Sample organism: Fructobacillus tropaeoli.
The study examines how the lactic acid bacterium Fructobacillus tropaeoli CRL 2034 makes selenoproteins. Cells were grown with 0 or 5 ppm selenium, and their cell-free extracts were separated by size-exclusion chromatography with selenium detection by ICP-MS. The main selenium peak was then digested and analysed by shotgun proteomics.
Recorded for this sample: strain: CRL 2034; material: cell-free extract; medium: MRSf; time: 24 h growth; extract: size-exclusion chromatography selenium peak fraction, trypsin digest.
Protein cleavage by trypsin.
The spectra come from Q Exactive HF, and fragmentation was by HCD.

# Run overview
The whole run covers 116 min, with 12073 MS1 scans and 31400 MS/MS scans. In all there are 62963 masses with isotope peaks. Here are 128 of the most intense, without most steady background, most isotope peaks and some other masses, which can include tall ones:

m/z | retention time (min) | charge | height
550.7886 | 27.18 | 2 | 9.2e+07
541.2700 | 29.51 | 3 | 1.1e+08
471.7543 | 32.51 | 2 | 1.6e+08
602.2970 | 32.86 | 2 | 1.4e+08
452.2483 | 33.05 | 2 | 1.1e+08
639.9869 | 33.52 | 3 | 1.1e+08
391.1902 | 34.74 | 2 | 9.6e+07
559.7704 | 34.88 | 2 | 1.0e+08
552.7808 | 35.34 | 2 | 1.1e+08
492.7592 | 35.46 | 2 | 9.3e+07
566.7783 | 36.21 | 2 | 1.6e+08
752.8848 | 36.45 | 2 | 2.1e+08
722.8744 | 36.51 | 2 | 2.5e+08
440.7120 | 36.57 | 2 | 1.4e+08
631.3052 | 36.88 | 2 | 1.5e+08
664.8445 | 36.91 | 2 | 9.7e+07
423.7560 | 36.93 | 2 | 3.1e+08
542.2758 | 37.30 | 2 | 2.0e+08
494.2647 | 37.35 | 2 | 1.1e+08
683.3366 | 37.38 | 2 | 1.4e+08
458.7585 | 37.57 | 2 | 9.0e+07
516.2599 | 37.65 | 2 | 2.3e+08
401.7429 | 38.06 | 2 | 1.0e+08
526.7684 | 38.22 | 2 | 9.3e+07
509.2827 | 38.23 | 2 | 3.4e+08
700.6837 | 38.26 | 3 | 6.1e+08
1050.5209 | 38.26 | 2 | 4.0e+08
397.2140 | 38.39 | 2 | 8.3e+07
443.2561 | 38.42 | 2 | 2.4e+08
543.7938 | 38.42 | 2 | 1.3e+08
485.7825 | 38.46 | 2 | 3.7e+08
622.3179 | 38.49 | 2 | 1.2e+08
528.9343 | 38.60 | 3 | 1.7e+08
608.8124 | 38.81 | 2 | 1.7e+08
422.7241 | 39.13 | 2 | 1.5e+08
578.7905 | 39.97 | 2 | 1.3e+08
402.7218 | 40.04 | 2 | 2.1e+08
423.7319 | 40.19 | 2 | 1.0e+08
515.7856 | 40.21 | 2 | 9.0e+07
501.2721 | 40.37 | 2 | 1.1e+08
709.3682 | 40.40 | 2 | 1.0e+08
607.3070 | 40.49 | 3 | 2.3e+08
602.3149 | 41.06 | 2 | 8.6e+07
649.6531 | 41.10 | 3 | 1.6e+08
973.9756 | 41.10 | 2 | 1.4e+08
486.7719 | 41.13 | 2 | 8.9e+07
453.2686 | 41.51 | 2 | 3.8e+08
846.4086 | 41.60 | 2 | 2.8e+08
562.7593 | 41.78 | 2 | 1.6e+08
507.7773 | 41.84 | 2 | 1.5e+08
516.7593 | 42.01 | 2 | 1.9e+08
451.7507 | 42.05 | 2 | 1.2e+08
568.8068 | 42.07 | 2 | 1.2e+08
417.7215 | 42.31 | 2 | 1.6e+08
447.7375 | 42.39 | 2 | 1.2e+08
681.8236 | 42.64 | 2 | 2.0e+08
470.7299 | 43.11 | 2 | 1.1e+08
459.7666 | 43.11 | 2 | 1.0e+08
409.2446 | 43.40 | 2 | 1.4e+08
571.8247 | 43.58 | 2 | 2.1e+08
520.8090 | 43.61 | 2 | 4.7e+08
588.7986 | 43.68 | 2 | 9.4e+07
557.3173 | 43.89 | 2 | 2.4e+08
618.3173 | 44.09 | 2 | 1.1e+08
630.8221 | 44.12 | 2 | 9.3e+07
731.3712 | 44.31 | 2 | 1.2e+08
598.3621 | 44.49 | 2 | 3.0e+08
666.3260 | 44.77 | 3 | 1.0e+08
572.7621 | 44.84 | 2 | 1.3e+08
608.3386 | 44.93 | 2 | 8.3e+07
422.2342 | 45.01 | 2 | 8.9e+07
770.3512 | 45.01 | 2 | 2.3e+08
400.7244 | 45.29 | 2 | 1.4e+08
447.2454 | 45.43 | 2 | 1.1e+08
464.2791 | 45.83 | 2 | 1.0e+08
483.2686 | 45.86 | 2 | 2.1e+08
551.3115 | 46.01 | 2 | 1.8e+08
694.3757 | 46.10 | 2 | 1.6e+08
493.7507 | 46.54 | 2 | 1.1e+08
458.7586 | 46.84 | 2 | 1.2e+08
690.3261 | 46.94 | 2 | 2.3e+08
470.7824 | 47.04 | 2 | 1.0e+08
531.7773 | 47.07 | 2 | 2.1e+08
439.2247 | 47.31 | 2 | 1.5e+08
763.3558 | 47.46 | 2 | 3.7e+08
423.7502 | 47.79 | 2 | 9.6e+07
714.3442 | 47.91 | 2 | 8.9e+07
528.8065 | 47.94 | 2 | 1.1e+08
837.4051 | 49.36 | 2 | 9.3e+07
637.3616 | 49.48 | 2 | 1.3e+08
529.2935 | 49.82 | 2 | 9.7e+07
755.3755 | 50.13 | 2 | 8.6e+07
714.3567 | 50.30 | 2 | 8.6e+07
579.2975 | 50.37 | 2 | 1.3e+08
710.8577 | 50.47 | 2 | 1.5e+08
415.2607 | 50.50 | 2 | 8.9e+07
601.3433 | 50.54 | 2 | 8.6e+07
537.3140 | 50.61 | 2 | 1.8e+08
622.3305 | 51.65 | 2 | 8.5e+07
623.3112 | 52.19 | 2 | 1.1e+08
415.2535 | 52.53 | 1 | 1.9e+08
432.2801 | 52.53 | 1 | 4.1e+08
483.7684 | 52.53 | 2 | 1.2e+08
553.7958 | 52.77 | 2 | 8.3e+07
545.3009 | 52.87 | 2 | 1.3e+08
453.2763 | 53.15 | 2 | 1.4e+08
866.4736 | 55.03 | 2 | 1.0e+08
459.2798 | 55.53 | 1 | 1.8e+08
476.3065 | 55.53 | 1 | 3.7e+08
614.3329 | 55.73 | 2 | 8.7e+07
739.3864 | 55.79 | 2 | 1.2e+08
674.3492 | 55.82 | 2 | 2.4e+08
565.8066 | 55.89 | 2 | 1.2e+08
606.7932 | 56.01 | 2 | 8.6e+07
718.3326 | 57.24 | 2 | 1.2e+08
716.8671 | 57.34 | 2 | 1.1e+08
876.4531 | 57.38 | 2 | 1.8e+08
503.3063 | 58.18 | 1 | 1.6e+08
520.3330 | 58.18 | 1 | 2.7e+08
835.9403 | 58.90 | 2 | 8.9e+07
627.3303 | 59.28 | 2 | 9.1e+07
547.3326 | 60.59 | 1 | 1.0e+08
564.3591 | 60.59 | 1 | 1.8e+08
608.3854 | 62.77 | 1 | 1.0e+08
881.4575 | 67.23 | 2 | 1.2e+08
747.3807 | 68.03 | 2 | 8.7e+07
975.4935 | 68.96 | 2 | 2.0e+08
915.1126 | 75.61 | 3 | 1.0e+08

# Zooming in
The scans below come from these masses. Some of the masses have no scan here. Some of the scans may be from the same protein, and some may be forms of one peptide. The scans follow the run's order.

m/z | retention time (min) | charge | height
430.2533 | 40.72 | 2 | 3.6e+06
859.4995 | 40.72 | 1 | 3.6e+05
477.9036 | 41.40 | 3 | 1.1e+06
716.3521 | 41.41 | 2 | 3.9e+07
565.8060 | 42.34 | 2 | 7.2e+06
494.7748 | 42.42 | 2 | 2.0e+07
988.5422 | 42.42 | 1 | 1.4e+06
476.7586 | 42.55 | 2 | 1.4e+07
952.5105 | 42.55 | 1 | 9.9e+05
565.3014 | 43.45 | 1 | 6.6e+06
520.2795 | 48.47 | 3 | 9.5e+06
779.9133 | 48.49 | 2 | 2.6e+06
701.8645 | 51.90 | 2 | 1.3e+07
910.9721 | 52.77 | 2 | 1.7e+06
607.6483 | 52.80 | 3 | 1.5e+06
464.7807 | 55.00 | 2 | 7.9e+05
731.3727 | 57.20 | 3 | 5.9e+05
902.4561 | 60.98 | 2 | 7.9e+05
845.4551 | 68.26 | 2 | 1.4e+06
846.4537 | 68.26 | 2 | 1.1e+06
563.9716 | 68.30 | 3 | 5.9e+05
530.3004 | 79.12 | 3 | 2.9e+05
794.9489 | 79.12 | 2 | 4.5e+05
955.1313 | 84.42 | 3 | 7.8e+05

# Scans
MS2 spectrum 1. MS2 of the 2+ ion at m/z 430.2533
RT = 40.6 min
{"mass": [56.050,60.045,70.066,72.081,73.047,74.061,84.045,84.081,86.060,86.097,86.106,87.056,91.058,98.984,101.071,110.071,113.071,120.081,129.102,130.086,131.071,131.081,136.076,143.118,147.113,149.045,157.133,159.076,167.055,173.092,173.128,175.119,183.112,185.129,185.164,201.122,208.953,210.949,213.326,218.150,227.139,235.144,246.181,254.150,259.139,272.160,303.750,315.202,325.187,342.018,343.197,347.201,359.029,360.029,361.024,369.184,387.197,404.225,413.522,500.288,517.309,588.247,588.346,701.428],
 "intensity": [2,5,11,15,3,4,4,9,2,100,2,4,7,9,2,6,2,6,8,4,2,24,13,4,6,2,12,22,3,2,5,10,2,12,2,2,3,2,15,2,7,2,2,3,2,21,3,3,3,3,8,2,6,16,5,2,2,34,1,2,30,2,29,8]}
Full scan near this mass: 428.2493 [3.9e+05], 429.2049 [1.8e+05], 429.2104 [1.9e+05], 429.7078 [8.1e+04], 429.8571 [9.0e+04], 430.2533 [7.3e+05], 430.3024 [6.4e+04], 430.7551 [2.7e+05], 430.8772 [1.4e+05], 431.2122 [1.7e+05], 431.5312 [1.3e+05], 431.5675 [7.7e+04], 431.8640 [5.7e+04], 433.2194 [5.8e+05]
Assignment: SALAIGATR
Confidence: confident, 99%
From: Phosphate transport system permease protein (FTRO_0013630, A0A3F3GZA2)
Fragment annotation: a1 = 60.045, imm(T) = 74.061, imm(L/I) = 86.097, a2 = 131.081, AL-CO internal = 157.133, b2 = 159.076, AT internal = 173.092, y1 = 175.119, AL internal = 185.129, b3-H2O = 254.150, y2-NH3 = 259.139, b3 = 272.160, a4 = 315.202, b4-H2O = 325.187, b4 = 343.197, y3 = 347.201, y4-NH3 = 387.197, y4 = 404.225, y5 = 517.309, y6 = 588.346, y7 = 701.428

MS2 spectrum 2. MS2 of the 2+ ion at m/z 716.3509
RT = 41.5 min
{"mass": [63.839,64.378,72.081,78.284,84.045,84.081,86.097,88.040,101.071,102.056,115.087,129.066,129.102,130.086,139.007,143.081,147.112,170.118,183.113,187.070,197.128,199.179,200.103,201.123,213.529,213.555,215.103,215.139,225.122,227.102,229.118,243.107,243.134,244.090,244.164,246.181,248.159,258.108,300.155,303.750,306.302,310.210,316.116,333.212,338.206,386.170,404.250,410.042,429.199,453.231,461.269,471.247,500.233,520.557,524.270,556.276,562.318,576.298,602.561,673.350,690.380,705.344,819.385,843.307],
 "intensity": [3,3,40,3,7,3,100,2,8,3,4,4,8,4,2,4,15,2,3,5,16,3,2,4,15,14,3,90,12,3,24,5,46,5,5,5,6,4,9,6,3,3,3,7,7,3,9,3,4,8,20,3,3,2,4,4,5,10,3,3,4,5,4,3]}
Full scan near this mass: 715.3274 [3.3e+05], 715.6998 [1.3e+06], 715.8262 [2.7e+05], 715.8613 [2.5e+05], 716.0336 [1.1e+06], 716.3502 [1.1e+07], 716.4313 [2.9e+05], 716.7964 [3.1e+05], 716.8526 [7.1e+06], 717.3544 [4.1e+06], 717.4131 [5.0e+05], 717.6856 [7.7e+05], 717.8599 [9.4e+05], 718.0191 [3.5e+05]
Assignment: EIIDAANEN[Deamidated]GASVK
Confidence: confident, 99%
From: Small ribosomal subunit protein uS7 (rpsG, A0A3F3HFN4)
Fragment annotation: imm(V) = 72.081, imm(E-H2O) = 84.045, imm(K-NH3) = 84.081, imm(L/I) = 86.097, imm(D) = 88.040, GA-CO internal = 101.071, a1 = 102.056, AA-CO internal = 115.087, GA internal = 129.066, y1-H2O = 129.102, y1-NH3 = 130.086, AA internal = 143.081, y1 = 147.112, DA internal = 187.070, ID-CO internal = 201.123, a2 = 215.139, b2-H2O = 225.122, ID internal = 229.118, b2 = 243.134, NE internal = 244.090, y2 = 246.181, DAA internal = 258.108, IDA internal = 300.155, y3 = 333.212, b3-H2O = 338.206, y4 = 404.250, b4-H2O = 453.231, y5 = 461.269, b4 = 471.247, b5-H2O = 524.270, y6 = 576.298, y7 = 705.344, y8 = 819.385

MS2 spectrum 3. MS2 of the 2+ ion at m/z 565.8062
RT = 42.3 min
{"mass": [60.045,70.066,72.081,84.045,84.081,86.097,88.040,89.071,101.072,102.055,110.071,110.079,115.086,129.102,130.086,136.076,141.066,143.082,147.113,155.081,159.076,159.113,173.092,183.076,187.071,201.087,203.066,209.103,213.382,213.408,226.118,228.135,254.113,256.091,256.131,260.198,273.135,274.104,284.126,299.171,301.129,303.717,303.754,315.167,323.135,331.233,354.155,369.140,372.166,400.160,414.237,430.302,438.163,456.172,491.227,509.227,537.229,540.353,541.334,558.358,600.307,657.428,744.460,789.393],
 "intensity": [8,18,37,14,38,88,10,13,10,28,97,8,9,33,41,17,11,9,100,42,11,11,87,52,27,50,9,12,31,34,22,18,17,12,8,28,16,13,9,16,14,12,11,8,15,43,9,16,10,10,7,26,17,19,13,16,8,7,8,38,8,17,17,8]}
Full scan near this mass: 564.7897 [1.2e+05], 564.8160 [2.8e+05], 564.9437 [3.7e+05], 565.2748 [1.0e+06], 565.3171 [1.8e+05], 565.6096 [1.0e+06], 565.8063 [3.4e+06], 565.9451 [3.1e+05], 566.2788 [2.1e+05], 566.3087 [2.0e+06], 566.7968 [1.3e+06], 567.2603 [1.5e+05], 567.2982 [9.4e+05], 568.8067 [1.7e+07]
Assignment: EAADSVQVAIK
Confidence: confident, 99%
From: Related to diketogulonate reductase (ARA1) (R53137_KAKDMLNK_00177, A0ABM9MMY5)
Fragment annotation: imm(S) = 60.045, imm(V) = 72.081, imm(E-H2O) = 84.045, imm(K-NH3) = 84.081, imm(L/I) = 86.097, imm(D) = 88.040, imm(Q) = 101.072, a1 = 102.055, AA-CO internal = 115.086, y1-H2O = 129.102, y1-NH3 = 130.086, AA internal = 143.082, y1 = 147.113, AD-CO internal = 159.076, a2 = 173.092, b2-H2O = 183.076, AD internal = 187.071, b2 = 201.087, DS internal = 203.066, VQ internal = 228.135, b3-H2O = 254.113, ADS-H2O internal = 256.091, y2 = 260.198, ADS internal = 274.104, QVA internal = 299.171, SVQ internal = 315.167, y3 = 331.233, b4-H2O = 369.140, SVQV internal = 414.237, y4 = 430.302, b5-H2O = 456.172, y5-NH3 = 541.334, y5 = 558.358, y6 = 657.428, y7 = 744.460

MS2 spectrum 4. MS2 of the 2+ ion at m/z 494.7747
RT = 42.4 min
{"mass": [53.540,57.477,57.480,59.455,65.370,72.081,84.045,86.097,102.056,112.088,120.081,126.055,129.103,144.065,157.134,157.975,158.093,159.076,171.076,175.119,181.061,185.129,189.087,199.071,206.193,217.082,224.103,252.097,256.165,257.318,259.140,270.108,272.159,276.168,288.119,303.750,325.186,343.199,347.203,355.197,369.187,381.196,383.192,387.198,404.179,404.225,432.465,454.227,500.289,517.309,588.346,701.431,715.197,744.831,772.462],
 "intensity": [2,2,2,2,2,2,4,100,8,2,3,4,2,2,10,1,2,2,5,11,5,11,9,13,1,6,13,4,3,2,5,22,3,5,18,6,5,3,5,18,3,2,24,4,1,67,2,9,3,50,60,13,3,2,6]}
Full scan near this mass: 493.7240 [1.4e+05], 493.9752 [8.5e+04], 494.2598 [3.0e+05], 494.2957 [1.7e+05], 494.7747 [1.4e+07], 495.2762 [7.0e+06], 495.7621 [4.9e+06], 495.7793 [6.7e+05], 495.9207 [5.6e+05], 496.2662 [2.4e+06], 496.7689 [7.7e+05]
Against scan 1, this peptide measures about 129.04 Da heavier. Recurring here: that scan's y1, y3, y4, y5, y6 and y7. Shifted by that mass: that scan's b2 to 288.119 (b3 here).
Assignment: ESALAIGATR
Confidence: confident, 99%
From: Phosphate transport system permease protein (FTRO_0013630, A0A3F3GZA2)
Fragment annotation: imm(E-H2O) = 84.045, imm(L/I) = 86.097, a1 = 102.056, imm(R-NH3) = 112.088, AL-CO internal = 157.134, y1-NH3 = 158.093, SA internal = 159.076, y1 = 175.119, AL internal = 185.129, a2 = 189.087, b2-H2O = 199.071, b2 = 217.082, ALA internal = 256.165, y2-NH3 = 259.140, b3-H2O = 270.108, SAL internal = 272.159, y2 = 276.168, b3 = 288.119, SALA internal = 343.199, y3 = 347.203, b4-H2O = 383.192, y4-NH3 = 387.198, y4 = 404.225, b5-H2O = 454.227, y5 = 517.309, y6 = 588.346, y7 = 701.431, y8 = 772.462

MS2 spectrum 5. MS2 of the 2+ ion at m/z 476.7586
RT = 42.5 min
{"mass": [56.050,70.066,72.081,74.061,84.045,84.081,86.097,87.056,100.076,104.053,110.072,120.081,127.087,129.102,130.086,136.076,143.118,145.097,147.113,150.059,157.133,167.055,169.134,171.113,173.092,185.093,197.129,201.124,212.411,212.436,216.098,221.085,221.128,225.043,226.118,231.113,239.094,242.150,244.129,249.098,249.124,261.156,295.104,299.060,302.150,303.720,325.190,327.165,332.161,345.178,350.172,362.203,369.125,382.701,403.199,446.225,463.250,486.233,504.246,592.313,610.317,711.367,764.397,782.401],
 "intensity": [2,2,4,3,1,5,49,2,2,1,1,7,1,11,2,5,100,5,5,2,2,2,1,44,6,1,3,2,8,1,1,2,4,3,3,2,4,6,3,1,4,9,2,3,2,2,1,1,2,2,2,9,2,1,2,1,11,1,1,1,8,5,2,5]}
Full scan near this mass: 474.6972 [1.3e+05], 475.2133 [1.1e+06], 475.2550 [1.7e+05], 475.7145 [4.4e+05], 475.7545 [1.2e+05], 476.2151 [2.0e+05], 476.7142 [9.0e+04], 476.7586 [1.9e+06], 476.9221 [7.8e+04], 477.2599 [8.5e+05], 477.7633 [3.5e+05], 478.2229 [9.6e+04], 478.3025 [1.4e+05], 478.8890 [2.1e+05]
Assignment: GLATFTTNK
Confidence: confident, 99%
From: Phosphate transport system permease protein (FTRO_0013630, A0A3F3GZA2)
Fragment annotation: imm(T) = 74.061, imm(K-NH3) = 84.081, imm(L/I) = 86.097, imm(N) = 87.056, imm(F) = 120.081, y1-H2O = 129.102, y1-NH3 = 130.086, a2 = 143.118, AT-CO internal = 145.097, y1 = 147.113, b2 = 171.113, AT internal = 173.092, TN internal = 216.098, TF-CO internal = 221.128, TF-H2O internal = 231.113, b3 = 242.150, y2-NH3 = 244.129, TF internal = 249.124, y2 = 261.156, b4-H2O = 325.190, TFT-H2O internal = 332.161, y3-NH3 = 345.178, TFT internal = 350.172, y3 = 362.203, y7-H2O²⁺ = 382.701, y4-NH3 = 446.225, y4 = 463.250, y5-H2O = 592.313, y5 = 610.317, y6 = 711.367, y7-H2O = 764.397, y7 = 782.401

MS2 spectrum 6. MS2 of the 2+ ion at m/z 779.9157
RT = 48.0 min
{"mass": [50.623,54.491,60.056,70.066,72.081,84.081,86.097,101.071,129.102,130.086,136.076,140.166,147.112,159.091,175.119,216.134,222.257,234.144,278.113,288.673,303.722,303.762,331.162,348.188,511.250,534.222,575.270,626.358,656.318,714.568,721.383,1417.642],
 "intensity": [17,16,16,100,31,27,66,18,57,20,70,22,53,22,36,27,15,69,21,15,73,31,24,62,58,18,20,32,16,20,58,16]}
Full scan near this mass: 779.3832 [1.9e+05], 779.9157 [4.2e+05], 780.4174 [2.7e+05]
Assignment: RQEVLPDPIYNSK
Confidence: confident, 99%
From: Small ribosomal subunit protein uS7 (rpsG, A0A3F3HFN4)
Fragment annotation: imm(P) = 70.066, imm(V) = 72.081, imm(K-NH3) = 84.081, imm(L/I) = 86.097, imm(Q) = 101.071, y1-H2O = 129.102, y1-NH3 = 130.086, imm(Y) = 136.076, y1 = 147.112, y2-H2O = 216.134, y2 = 234.144, YN internal = 278.113, y3-NH3 = 331.162, y3 = 348.188, y4 = 511.250, b5 = 626.358, y6 = 721.383

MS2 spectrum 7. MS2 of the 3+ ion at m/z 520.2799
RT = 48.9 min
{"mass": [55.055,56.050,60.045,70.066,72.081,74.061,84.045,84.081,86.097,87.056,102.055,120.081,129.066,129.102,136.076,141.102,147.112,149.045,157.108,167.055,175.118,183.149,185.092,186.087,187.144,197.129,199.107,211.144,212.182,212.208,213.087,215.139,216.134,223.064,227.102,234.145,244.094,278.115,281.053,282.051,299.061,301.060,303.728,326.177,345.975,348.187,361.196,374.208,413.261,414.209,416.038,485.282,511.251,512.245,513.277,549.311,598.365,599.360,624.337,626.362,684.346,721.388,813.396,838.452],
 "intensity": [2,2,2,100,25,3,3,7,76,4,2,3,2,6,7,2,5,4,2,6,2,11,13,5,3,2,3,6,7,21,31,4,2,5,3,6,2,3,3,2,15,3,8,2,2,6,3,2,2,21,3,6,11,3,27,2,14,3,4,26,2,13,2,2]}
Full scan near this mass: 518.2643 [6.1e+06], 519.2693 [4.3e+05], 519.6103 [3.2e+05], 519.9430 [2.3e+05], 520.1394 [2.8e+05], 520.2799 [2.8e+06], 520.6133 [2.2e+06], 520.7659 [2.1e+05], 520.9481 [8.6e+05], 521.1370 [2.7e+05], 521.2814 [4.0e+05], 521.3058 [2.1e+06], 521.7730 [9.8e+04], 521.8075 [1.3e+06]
Same neutral mass as scan 6, in a different charge state. Shared peaks include scan 6's b5, y1, y2, y3, y4 and y6.
Assignment: RQEVLPDPIYNSK
Confidence: confident, 99%
From: Small ribosomal subunit protein uS7 (rpsG, A0A3F3HFN4)
Fragment annotation: imm(S) = 60.045, imm(P) = 70.066, imm(V) = 72.081, y1²⁺ = 74.061, imm(E-H2O) = 84.045, imm(K-NH3) = 84.081, imm(L/I) = 86.097, imm(N) = 87.056, imm(E) = 102.055, y1-H2O = 129.102, imm(Y) = 136.076, y1 = 147.112, LP-CO internal = 183.149, PD-CO internal = 185.092, LP internal = 211.144, PD internal = 213.087, y2-H2O = 216.134, y2 = 234.145, YN internal = 278.115, y3 = 348.187, y6²⁺ = 361.196, PIY internal = 374.208, b3 = 414.209, a4 = 485.282, y4 = 511.251, b4 = 513.277, a5 = 598.365, y5 = 624.337, b5 = 626.362, y6 = 721.388

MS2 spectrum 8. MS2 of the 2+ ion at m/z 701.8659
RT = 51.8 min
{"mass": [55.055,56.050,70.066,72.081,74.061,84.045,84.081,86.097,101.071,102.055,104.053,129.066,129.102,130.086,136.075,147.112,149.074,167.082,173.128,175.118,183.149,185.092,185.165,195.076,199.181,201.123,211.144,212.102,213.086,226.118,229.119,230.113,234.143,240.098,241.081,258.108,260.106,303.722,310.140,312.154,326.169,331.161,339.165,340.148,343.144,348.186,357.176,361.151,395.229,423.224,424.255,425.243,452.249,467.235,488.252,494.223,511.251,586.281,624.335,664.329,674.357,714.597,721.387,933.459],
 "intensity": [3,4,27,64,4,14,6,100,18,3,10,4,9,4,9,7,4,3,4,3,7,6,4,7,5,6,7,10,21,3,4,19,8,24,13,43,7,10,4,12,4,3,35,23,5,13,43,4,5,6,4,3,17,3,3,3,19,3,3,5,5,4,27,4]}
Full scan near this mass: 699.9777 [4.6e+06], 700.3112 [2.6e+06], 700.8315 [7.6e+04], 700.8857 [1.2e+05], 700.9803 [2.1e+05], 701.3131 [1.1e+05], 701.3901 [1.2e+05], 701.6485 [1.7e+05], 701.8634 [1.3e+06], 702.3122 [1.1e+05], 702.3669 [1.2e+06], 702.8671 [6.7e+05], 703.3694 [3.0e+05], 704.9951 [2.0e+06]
Relative to scan 6, this peptide measures about 156.10 Da lighter. The peaks in common include that scan's y1, y2, y3, y4 and y6.
Assignment: QEVLPDPIYNSK
Confidence: confident, 99%
From: Small ribosomal subunit protein uS7 (rpsG, A0A3F3HFN4)
Fragment annotation: imm(P) = 70.066, imm(V) = 72.081, imm(E-H2O) = 84.045, imm(K-NH3) = 84.081, imm(L/I) = 86.097, a1 = 101.071, imm(E) = 102.055, y1-H2O = 129.102, y1-NH3 = 130.086, imm(Y) = 136.075, y1 = 147.112, LP-CO internal = 183.149, PD-CO internal = 185.092, EV-CO internal = 201.123, LP internal = 211.144, PD internal = 213.086, EV internal = 229.119, a2 = 230.113, y2 = 234.143, b2-H2O = 240.098, b2-NH3 = 241.081, b2 = 258.108, PDP internal = 310.140, LPD internal = 326.169, y3-NH3 = 331.161, b3-H2O = 339.165, b3-NH3 = 340.148, y3 = 348.186, b3 = 357.176, LPDP internal = 423.224, b4-H2O = 452.249, y8²⁺ = 467.235, PIYN internal = 488.252, y4-NH3 = 494.223, y4 = 511.251, PDPIY internal = 586.281, y5 = 624.335, b6-H2O = 664.329, y6 = 721.387, y8 = 933.459

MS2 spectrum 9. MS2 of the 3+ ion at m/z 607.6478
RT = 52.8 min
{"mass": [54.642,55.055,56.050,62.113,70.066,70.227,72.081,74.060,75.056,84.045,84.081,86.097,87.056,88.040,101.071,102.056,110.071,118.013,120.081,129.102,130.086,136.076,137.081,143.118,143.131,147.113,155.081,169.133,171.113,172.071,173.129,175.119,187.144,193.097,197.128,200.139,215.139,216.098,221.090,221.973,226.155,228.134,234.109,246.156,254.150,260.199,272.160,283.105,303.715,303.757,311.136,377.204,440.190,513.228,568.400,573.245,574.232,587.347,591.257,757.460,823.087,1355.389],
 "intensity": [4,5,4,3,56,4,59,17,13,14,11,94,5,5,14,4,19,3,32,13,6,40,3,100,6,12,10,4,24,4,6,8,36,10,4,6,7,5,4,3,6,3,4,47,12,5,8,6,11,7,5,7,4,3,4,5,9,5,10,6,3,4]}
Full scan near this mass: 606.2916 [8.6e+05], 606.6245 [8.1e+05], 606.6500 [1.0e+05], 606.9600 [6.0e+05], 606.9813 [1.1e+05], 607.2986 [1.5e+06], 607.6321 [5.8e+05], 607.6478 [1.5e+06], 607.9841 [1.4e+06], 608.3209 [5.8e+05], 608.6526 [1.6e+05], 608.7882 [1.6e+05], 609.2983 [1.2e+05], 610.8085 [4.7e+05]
Assignment: QYGNQPGVGYGIQQALK
Confidence: probable, 90%
From: Related to diketogulonate reductase (ARA1) (R53137_KAKDMLNK_00177, A0ABM9MMY5)
Fragment annotation: imm(P) = 70.066, imm(V) = 72.081, y1²⁺ = 74.060, imm(Q-NH3) = 84.045, imm(K-NH3) = 84.081, imm(L/I) = 86.097, imm(N) = 87.056, a1 = 101.071, y1-H2O = 129.102, y1-NH3 = 130.086, imm(Y) = 136.076, imm(Y) isotope = 137.081, y1 = 147.113, PGV internal = 254.150, y2 = 260.199, b5-H2O = 573.245, b5-NH3 = 574.232, y5 = 587.347, b5 = 591.257, y7 = 757.460

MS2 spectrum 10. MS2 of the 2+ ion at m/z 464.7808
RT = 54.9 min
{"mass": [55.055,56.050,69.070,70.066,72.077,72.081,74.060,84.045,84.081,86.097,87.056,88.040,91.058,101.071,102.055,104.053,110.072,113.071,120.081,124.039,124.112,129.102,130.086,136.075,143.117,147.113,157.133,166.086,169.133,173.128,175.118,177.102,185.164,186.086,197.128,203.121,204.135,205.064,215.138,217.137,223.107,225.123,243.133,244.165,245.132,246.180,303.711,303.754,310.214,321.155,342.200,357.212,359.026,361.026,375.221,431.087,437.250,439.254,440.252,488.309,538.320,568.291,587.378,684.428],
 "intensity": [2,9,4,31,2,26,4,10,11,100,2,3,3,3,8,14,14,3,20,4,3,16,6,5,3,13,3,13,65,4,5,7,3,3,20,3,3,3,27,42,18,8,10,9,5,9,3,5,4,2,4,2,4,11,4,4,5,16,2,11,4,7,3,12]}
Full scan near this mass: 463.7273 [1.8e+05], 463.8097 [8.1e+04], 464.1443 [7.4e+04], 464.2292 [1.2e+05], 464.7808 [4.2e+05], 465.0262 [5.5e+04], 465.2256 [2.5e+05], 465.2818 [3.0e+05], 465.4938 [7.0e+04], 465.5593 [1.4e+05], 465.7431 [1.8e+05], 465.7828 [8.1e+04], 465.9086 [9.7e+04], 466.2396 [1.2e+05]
Assignment: IMPVLEVK
Confidence: probable, 95%
From: Small ribosomal subunit protein uS7 (rpsG, A0A3F3HFN4)
Fragment annotation: imm(P) = 70.066, imm(V) = 72.081, imm(E-H2O) = 84.045, imm(K-NH3) = 84.081, imm(L/I) = 86.097, imm(E) = 102.055, imm(M) = 104.053, y1-H2O = 129.102, y1-NH3 = 130.086, y1 = 147.113, PV-CO internal = 169.133, PV internal = 197.128, LE-CO internal = 215.138, a2 = 217.137, LE-H2O internal = 225.123, LE internal = 243.133, b2 = 245.132, y2 = 246.180, PVL internal = 310.214, VLE internal = 342.200, y3-H2O = 357.212, y3 = 375.221, PVLE internal = 439.254, y4 = 488.309, PVLEV internal = 538.320, y5 = 587.378, y6 = 684.428

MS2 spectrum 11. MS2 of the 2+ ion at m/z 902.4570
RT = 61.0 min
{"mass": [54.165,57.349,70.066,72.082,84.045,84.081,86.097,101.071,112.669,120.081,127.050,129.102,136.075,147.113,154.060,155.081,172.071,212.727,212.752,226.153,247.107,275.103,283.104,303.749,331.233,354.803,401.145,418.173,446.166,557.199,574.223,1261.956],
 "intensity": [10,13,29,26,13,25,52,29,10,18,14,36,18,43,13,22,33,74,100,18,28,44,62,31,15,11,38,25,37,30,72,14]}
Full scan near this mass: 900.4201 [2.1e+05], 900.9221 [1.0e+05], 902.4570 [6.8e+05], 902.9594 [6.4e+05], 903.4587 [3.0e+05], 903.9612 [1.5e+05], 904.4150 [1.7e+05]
Assignment: [Gln->pyro-Glu]-QYGNQPGVGYGIQQALK
Confidence: probable, 90%
From: Related to diketogulonate reductase (ARA1) (R53137_KAKDMLNK_00177, A0ABM9MMY5)
Fragment annotation: imm(P) = 70.066, imm(V) = 72.082, a1 = 84.045, imm(K-NH3) = 84.081, imm(L/I) = 86.097, imm(Q) = 101.071, y1-H2O = 129.102, imm(Y) = 136.075, y1 = 147.113, PG internal = 155.081, GN internal = 172.071, a2 = 247.107, b2 = 275.103, y3 = 331.233, a4 = 418.173, b4 = 446.166, b5-NH3 = 557.199, b5 = 574.223

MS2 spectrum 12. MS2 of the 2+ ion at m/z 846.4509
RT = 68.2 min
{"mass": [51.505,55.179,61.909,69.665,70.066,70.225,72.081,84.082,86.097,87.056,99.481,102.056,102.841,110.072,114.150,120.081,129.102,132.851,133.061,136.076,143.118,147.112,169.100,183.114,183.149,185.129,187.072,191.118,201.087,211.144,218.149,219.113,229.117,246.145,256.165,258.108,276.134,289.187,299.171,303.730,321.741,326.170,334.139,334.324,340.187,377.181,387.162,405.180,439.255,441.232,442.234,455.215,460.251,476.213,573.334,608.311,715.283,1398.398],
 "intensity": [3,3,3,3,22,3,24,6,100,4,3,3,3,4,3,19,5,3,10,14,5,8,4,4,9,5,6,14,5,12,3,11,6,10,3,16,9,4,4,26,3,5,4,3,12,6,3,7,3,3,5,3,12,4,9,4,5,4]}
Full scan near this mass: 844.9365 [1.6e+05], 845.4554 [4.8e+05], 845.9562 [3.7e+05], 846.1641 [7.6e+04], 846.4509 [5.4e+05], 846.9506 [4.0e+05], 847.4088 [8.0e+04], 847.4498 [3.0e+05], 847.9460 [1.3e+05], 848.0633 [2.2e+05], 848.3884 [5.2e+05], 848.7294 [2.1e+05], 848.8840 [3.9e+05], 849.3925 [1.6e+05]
Assignment: AFGEALAVQMVIGNAAK picked at isotope +2
Confidence: possible, 45%
Runners-up: AFGEALAVQ[Deamidated]MVIGNAAK picked at isotope +1 [possible, 45%]
A deamidated peptide is hard to tell from a heavier isotope of the unmodified one.
From: Phosphate transport system permease protein (FTRO_0013630, A0A3F3GZA2)
Fragment annotation, taking the likeliest candidate: imm(V) = 72.081, imm(K-NH3) = 84.082, imm(L/I) = 86.097, imm(N) = 87.056, imm(E) = 102.056, imm(F) = 120.081, y1-H2O = 129.102, y1 = 147.112, AL internal = 185.129, GE internal = 187.072, a2 = 191.118, EA internal = 201.087, y2 = 218.149, b2 = 219.113, ALA internal = 256.165, GEA internal = 258.108, b3 = 276.134, y3 = 289.187, AVQ internal = 299.171, FGE internal = 334.139, a4 = 377.181, b4-H2O = 387.162, b4 = 405.180, y5 = 460.251, b5 = 476.213, y6 = 573.334

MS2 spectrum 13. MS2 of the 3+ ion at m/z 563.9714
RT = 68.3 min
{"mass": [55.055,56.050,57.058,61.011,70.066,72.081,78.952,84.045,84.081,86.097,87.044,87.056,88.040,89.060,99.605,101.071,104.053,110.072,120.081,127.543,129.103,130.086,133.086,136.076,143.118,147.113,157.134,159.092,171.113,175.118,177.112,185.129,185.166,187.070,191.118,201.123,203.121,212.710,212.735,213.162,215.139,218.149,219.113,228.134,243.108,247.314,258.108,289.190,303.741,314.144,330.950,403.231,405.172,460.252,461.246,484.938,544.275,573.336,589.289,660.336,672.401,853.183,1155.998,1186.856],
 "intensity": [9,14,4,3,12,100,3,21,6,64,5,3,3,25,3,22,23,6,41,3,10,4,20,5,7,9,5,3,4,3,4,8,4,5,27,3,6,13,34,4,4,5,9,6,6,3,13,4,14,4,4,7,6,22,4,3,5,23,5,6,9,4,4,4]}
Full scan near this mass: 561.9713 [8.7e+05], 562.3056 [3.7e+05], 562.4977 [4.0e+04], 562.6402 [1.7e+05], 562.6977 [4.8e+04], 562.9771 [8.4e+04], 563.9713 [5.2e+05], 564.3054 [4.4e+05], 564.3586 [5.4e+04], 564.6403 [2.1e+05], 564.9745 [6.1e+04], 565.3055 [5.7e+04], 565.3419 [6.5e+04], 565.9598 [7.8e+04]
Assignment: AFGEALAVQMVIGNAAK
Confidence: confident, 99%
From: Phosphate transport system permease protein (FTRO_0013630, A0A3F3GZA2)
Fragment annotation: imm(V) = 72.081, imm(E-H2O) = 84.045, imm(K-NH3) = 84.081, imm(L/I) = 86.097, imm(N) = 87.056, imm(Q) = 101.071, imm(M) = 104.053, imm(F) = 120.081, y1-H2O = 129.103, y1-NH3 = 130.086, AV-CO internal = 143.118, y1 = 147.113, AL-CO internal = 157.134, AV internal = 171.113, AL internal = 185.129, VI-CO internal = 185.166, GE internal = 187.070, a2 = 191.118, y2-NH3 = 201.123, VI internal = 213.162, y2 = 218.149, b2 = 219.113, VQ internal = 228.134, GNA internal = 243.108, GEA internal = 258.108, y3 = 289.190, GNAA internal = 314.144, y4 = 403.231, b4 = 405.172, y5 = 460.252, y6 = 573.336, b6 = 589.289, b7 = 660.336, y7 = 672.401

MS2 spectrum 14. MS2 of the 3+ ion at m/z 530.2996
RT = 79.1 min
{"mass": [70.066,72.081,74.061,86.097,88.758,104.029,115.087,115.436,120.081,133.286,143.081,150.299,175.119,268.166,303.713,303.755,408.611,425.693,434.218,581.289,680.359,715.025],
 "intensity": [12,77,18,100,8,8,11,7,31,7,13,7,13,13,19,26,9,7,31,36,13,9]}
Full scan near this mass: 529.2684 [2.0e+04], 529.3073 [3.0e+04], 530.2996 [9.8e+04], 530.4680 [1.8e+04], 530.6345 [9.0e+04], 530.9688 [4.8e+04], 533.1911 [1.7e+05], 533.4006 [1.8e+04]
Assignment: AATPGILTAIVFGMAR
Confidence: probable, 90%
From: Phosphate transport system permease protein (FTRO_0013630, A0A3F3GZA2)
Fragment annotation: imm(P) = 70.066, imm(V) = 72.081, imm(T) = 74.061, imm(L/I) = 86.097, a2 = 115.087, imm(F) = 120.081, b2 = 143.081, y1 = 175.119, PGI internal = 268.166, y4 = 434.218, y5 = 581.289, y6 = 680.359

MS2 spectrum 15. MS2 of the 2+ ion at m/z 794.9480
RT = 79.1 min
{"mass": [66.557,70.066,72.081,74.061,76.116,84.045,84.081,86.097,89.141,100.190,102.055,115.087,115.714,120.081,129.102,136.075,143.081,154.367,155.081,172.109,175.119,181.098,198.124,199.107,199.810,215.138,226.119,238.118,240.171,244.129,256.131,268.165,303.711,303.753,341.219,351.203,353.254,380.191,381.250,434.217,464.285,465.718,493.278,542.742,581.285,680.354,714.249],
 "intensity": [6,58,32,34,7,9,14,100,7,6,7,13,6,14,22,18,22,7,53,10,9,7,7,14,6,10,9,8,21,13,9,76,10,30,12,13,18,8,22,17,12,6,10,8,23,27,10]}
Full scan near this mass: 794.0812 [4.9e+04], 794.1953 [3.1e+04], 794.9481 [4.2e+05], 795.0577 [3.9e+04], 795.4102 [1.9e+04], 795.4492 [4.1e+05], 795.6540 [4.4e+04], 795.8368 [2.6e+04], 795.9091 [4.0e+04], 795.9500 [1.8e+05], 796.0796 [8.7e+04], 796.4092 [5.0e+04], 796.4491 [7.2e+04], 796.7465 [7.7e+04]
Same neutral mass as scan 14, at another charge and at about the same time. Recurring here: that scan's b2, y1, y4, y5 and y6.
Assignment: AATPGILTAIVFGMAR
Confidence: probable, 90%
From: Phosphate transport system permease protein (FTRO_0013630, A0A3F3GZA2)
Fragment annotation: imm(P) = 70.066, imm(V) = 72.081, imm(T) = 74.061, imm(L/I) = 86.097, a2 = 115.087, imm(F) = 120.081, b2 = 143.081, PG internal = 155.081, y1 = 175.119, TP-H2O internal = 181.098, TP internal = 199.107, LT internal = 215.138, b3-H2O = 226.119, TPG-H2O internal = 238.118, b3 = 244.129, TPG internal = 256.131, PGI internal = 268.165, b5-H2O = 380.191, PGIL internal = 381.250, y4 = 434.217, b6-H2O = 493.278, y5 = 581.285, y6 = 680.354

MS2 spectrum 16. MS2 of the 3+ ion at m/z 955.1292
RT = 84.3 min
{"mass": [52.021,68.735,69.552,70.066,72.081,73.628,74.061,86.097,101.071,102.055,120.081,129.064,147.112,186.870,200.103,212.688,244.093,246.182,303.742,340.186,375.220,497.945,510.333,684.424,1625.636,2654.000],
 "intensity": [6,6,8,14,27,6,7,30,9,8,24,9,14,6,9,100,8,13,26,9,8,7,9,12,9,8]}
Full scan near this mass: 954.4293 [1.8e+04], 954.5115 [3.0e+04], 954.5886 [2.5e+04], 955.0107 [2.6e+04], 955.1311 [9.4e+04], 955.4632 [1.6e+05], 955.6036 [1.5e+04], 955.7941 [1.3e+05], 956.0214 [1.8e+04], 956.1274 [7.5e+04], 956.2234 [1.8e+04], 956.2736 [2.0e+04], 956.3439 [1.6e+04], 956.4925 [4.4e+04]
Assignment: ETTGNEPLEVFEQAMENIM[Oxidation]PVLEVK
Confidence: unlikely, 30%
Runners-up: ETTGNEPLEVFEQAM[Oxidation]ENIMPVLEVK [unlikely, 30%]; something else [possible, 40%]
These differ only in where the modification sits.
From: Small ribosomal subunit protein uS7 (rpsG, A0A3F3HFN4), if the peptide is right
Fragment annotation, taking the likeliest candidate: imm(P) = 70.066, imm(V) = 72.081, y1²⁺ = 74.061, imm(L/I) = 86.097, imm(Q) = 101.071, a1 = 102.055, imm(F) = 120.081, y1 = 147.112, QA internal = 200.103, NE internal = 244.093, y2 = 246.182, EPL internal = 340.186, y3 = 375.220, y6 = 684.424

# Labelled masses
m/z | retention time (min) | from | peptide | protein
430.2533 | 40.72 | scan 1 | SALAIGATR | Phosphate transport system permease protein (A0A3F3GZA2)
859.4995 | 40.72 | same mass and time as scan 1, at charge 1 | SALAIGATR | Phosphate transport system permease protein (A0A3F3GZA2)
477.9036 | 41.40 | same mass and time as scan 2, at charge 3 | EIIDAANEN[Deamidated]GASVK | rpsG
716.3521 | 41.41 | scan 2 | EIIDAANEN[Deamidated]GASVK | rpsG
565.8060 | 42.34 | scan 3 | EAADSVQVAIK | Related to diketogulonate reductase (ARA1) (A0ABM9MMY5)
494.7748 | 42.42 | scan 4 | ESALAIGATR | Phosphate transport system permease protein (A0A3F3GZA2)
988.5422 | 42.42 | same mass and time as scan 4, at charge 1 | ESALAIGATR | Phosphate transport system permease protein (A0A3F3GZA2)
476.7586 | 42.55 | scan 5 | GLATFTTNK | Phosphate transport system permease protein (A0A3F3GZA2)
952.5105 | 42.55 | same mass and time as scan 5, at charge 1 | GLATFTTNK | Phosphate transport system permease protein (A0A3F3GZA2)
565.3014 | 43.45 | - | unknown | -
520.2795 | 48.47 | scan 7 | RQEVLPDPIYNSK | rpsG
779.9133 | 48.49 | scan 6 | RQEVLPDPIYNSK | rpsG
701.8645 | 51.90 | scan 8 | QEVLPDPIYNSK | rpsG
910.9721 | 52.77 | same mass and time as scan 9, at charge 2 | QYGNQPGVGYGIQQALK | Related to diketogulonate reductase (ARA1) (A0ABM9MMY5)
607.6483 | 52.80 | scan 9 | QYGNQPGVGYGIQQALK | Related to diketogulonate reductase (ARA1) (A0ABM9MMY5)
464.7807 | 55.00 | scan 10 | IMPVLEVK | rpsG
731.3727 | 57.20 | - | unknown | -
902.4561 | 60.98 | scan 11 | [Gln->pyro-Glu]-QYGNQPGVGYGIQQALK | Related to diketogulonate reductase (ARA1) (A0ABM9MMY5)
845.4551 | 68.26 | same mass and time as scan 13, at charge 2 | AFGEALAVQMVIGNAAK | Phosphate transport system permease protein (A0A3F3GZA2)
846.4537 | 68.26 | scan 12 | AFGEALAVQMVIGNAAK picked at isotope +2 (uncertain) | Phosphate transport system permease protein (A0A3F3GZA2)
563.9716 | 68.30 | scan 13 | AFGEALAVQMVIGNAAK | Phosphate transport system permease protein (A0A3F3GZA2)
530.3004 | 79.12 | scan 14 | AATPGILTAIVFGMAR | Phosphate transport system permease protein (A0A3F3GZA2)
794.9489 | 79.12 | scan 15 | AATPGILTAIVFGMAR | Phosphate transport system permease protein (A0A3F3GZA2)
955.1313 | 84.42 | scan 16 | ETTGNEPLEVFEQAMENIM[Oxidation]PVLEVK (only a guess) | rpsG, if the peptide is right

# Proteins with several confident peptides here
- Scans 1, 4, 5, 12, 13, 14 and 15: 5 peptides of Phosphate transport system permease protein (FTRO_0013630, A0A3F3GZA2). These scans cover residues 47-55, 194-203 and 214-246 of its 307 residues.
- Scans 2, 6, 7, 8 and 10: 4 peptides of Small ribosomal subunit protein uS7 (rpsG, A0A3F3HFN4). These scans cover residues 9-21, 69-76 and 123-136 of its 156 residues. Scan 16 may belong here too.
- Scans 3, 9 and 11: 2 peptides of Related to diketogulonate reductase (ARA1) (R53137_KAKDMLNK_00177, A0ABM9MMY5). These scans cover residues 61-71 and 82-98 of its 336 residues.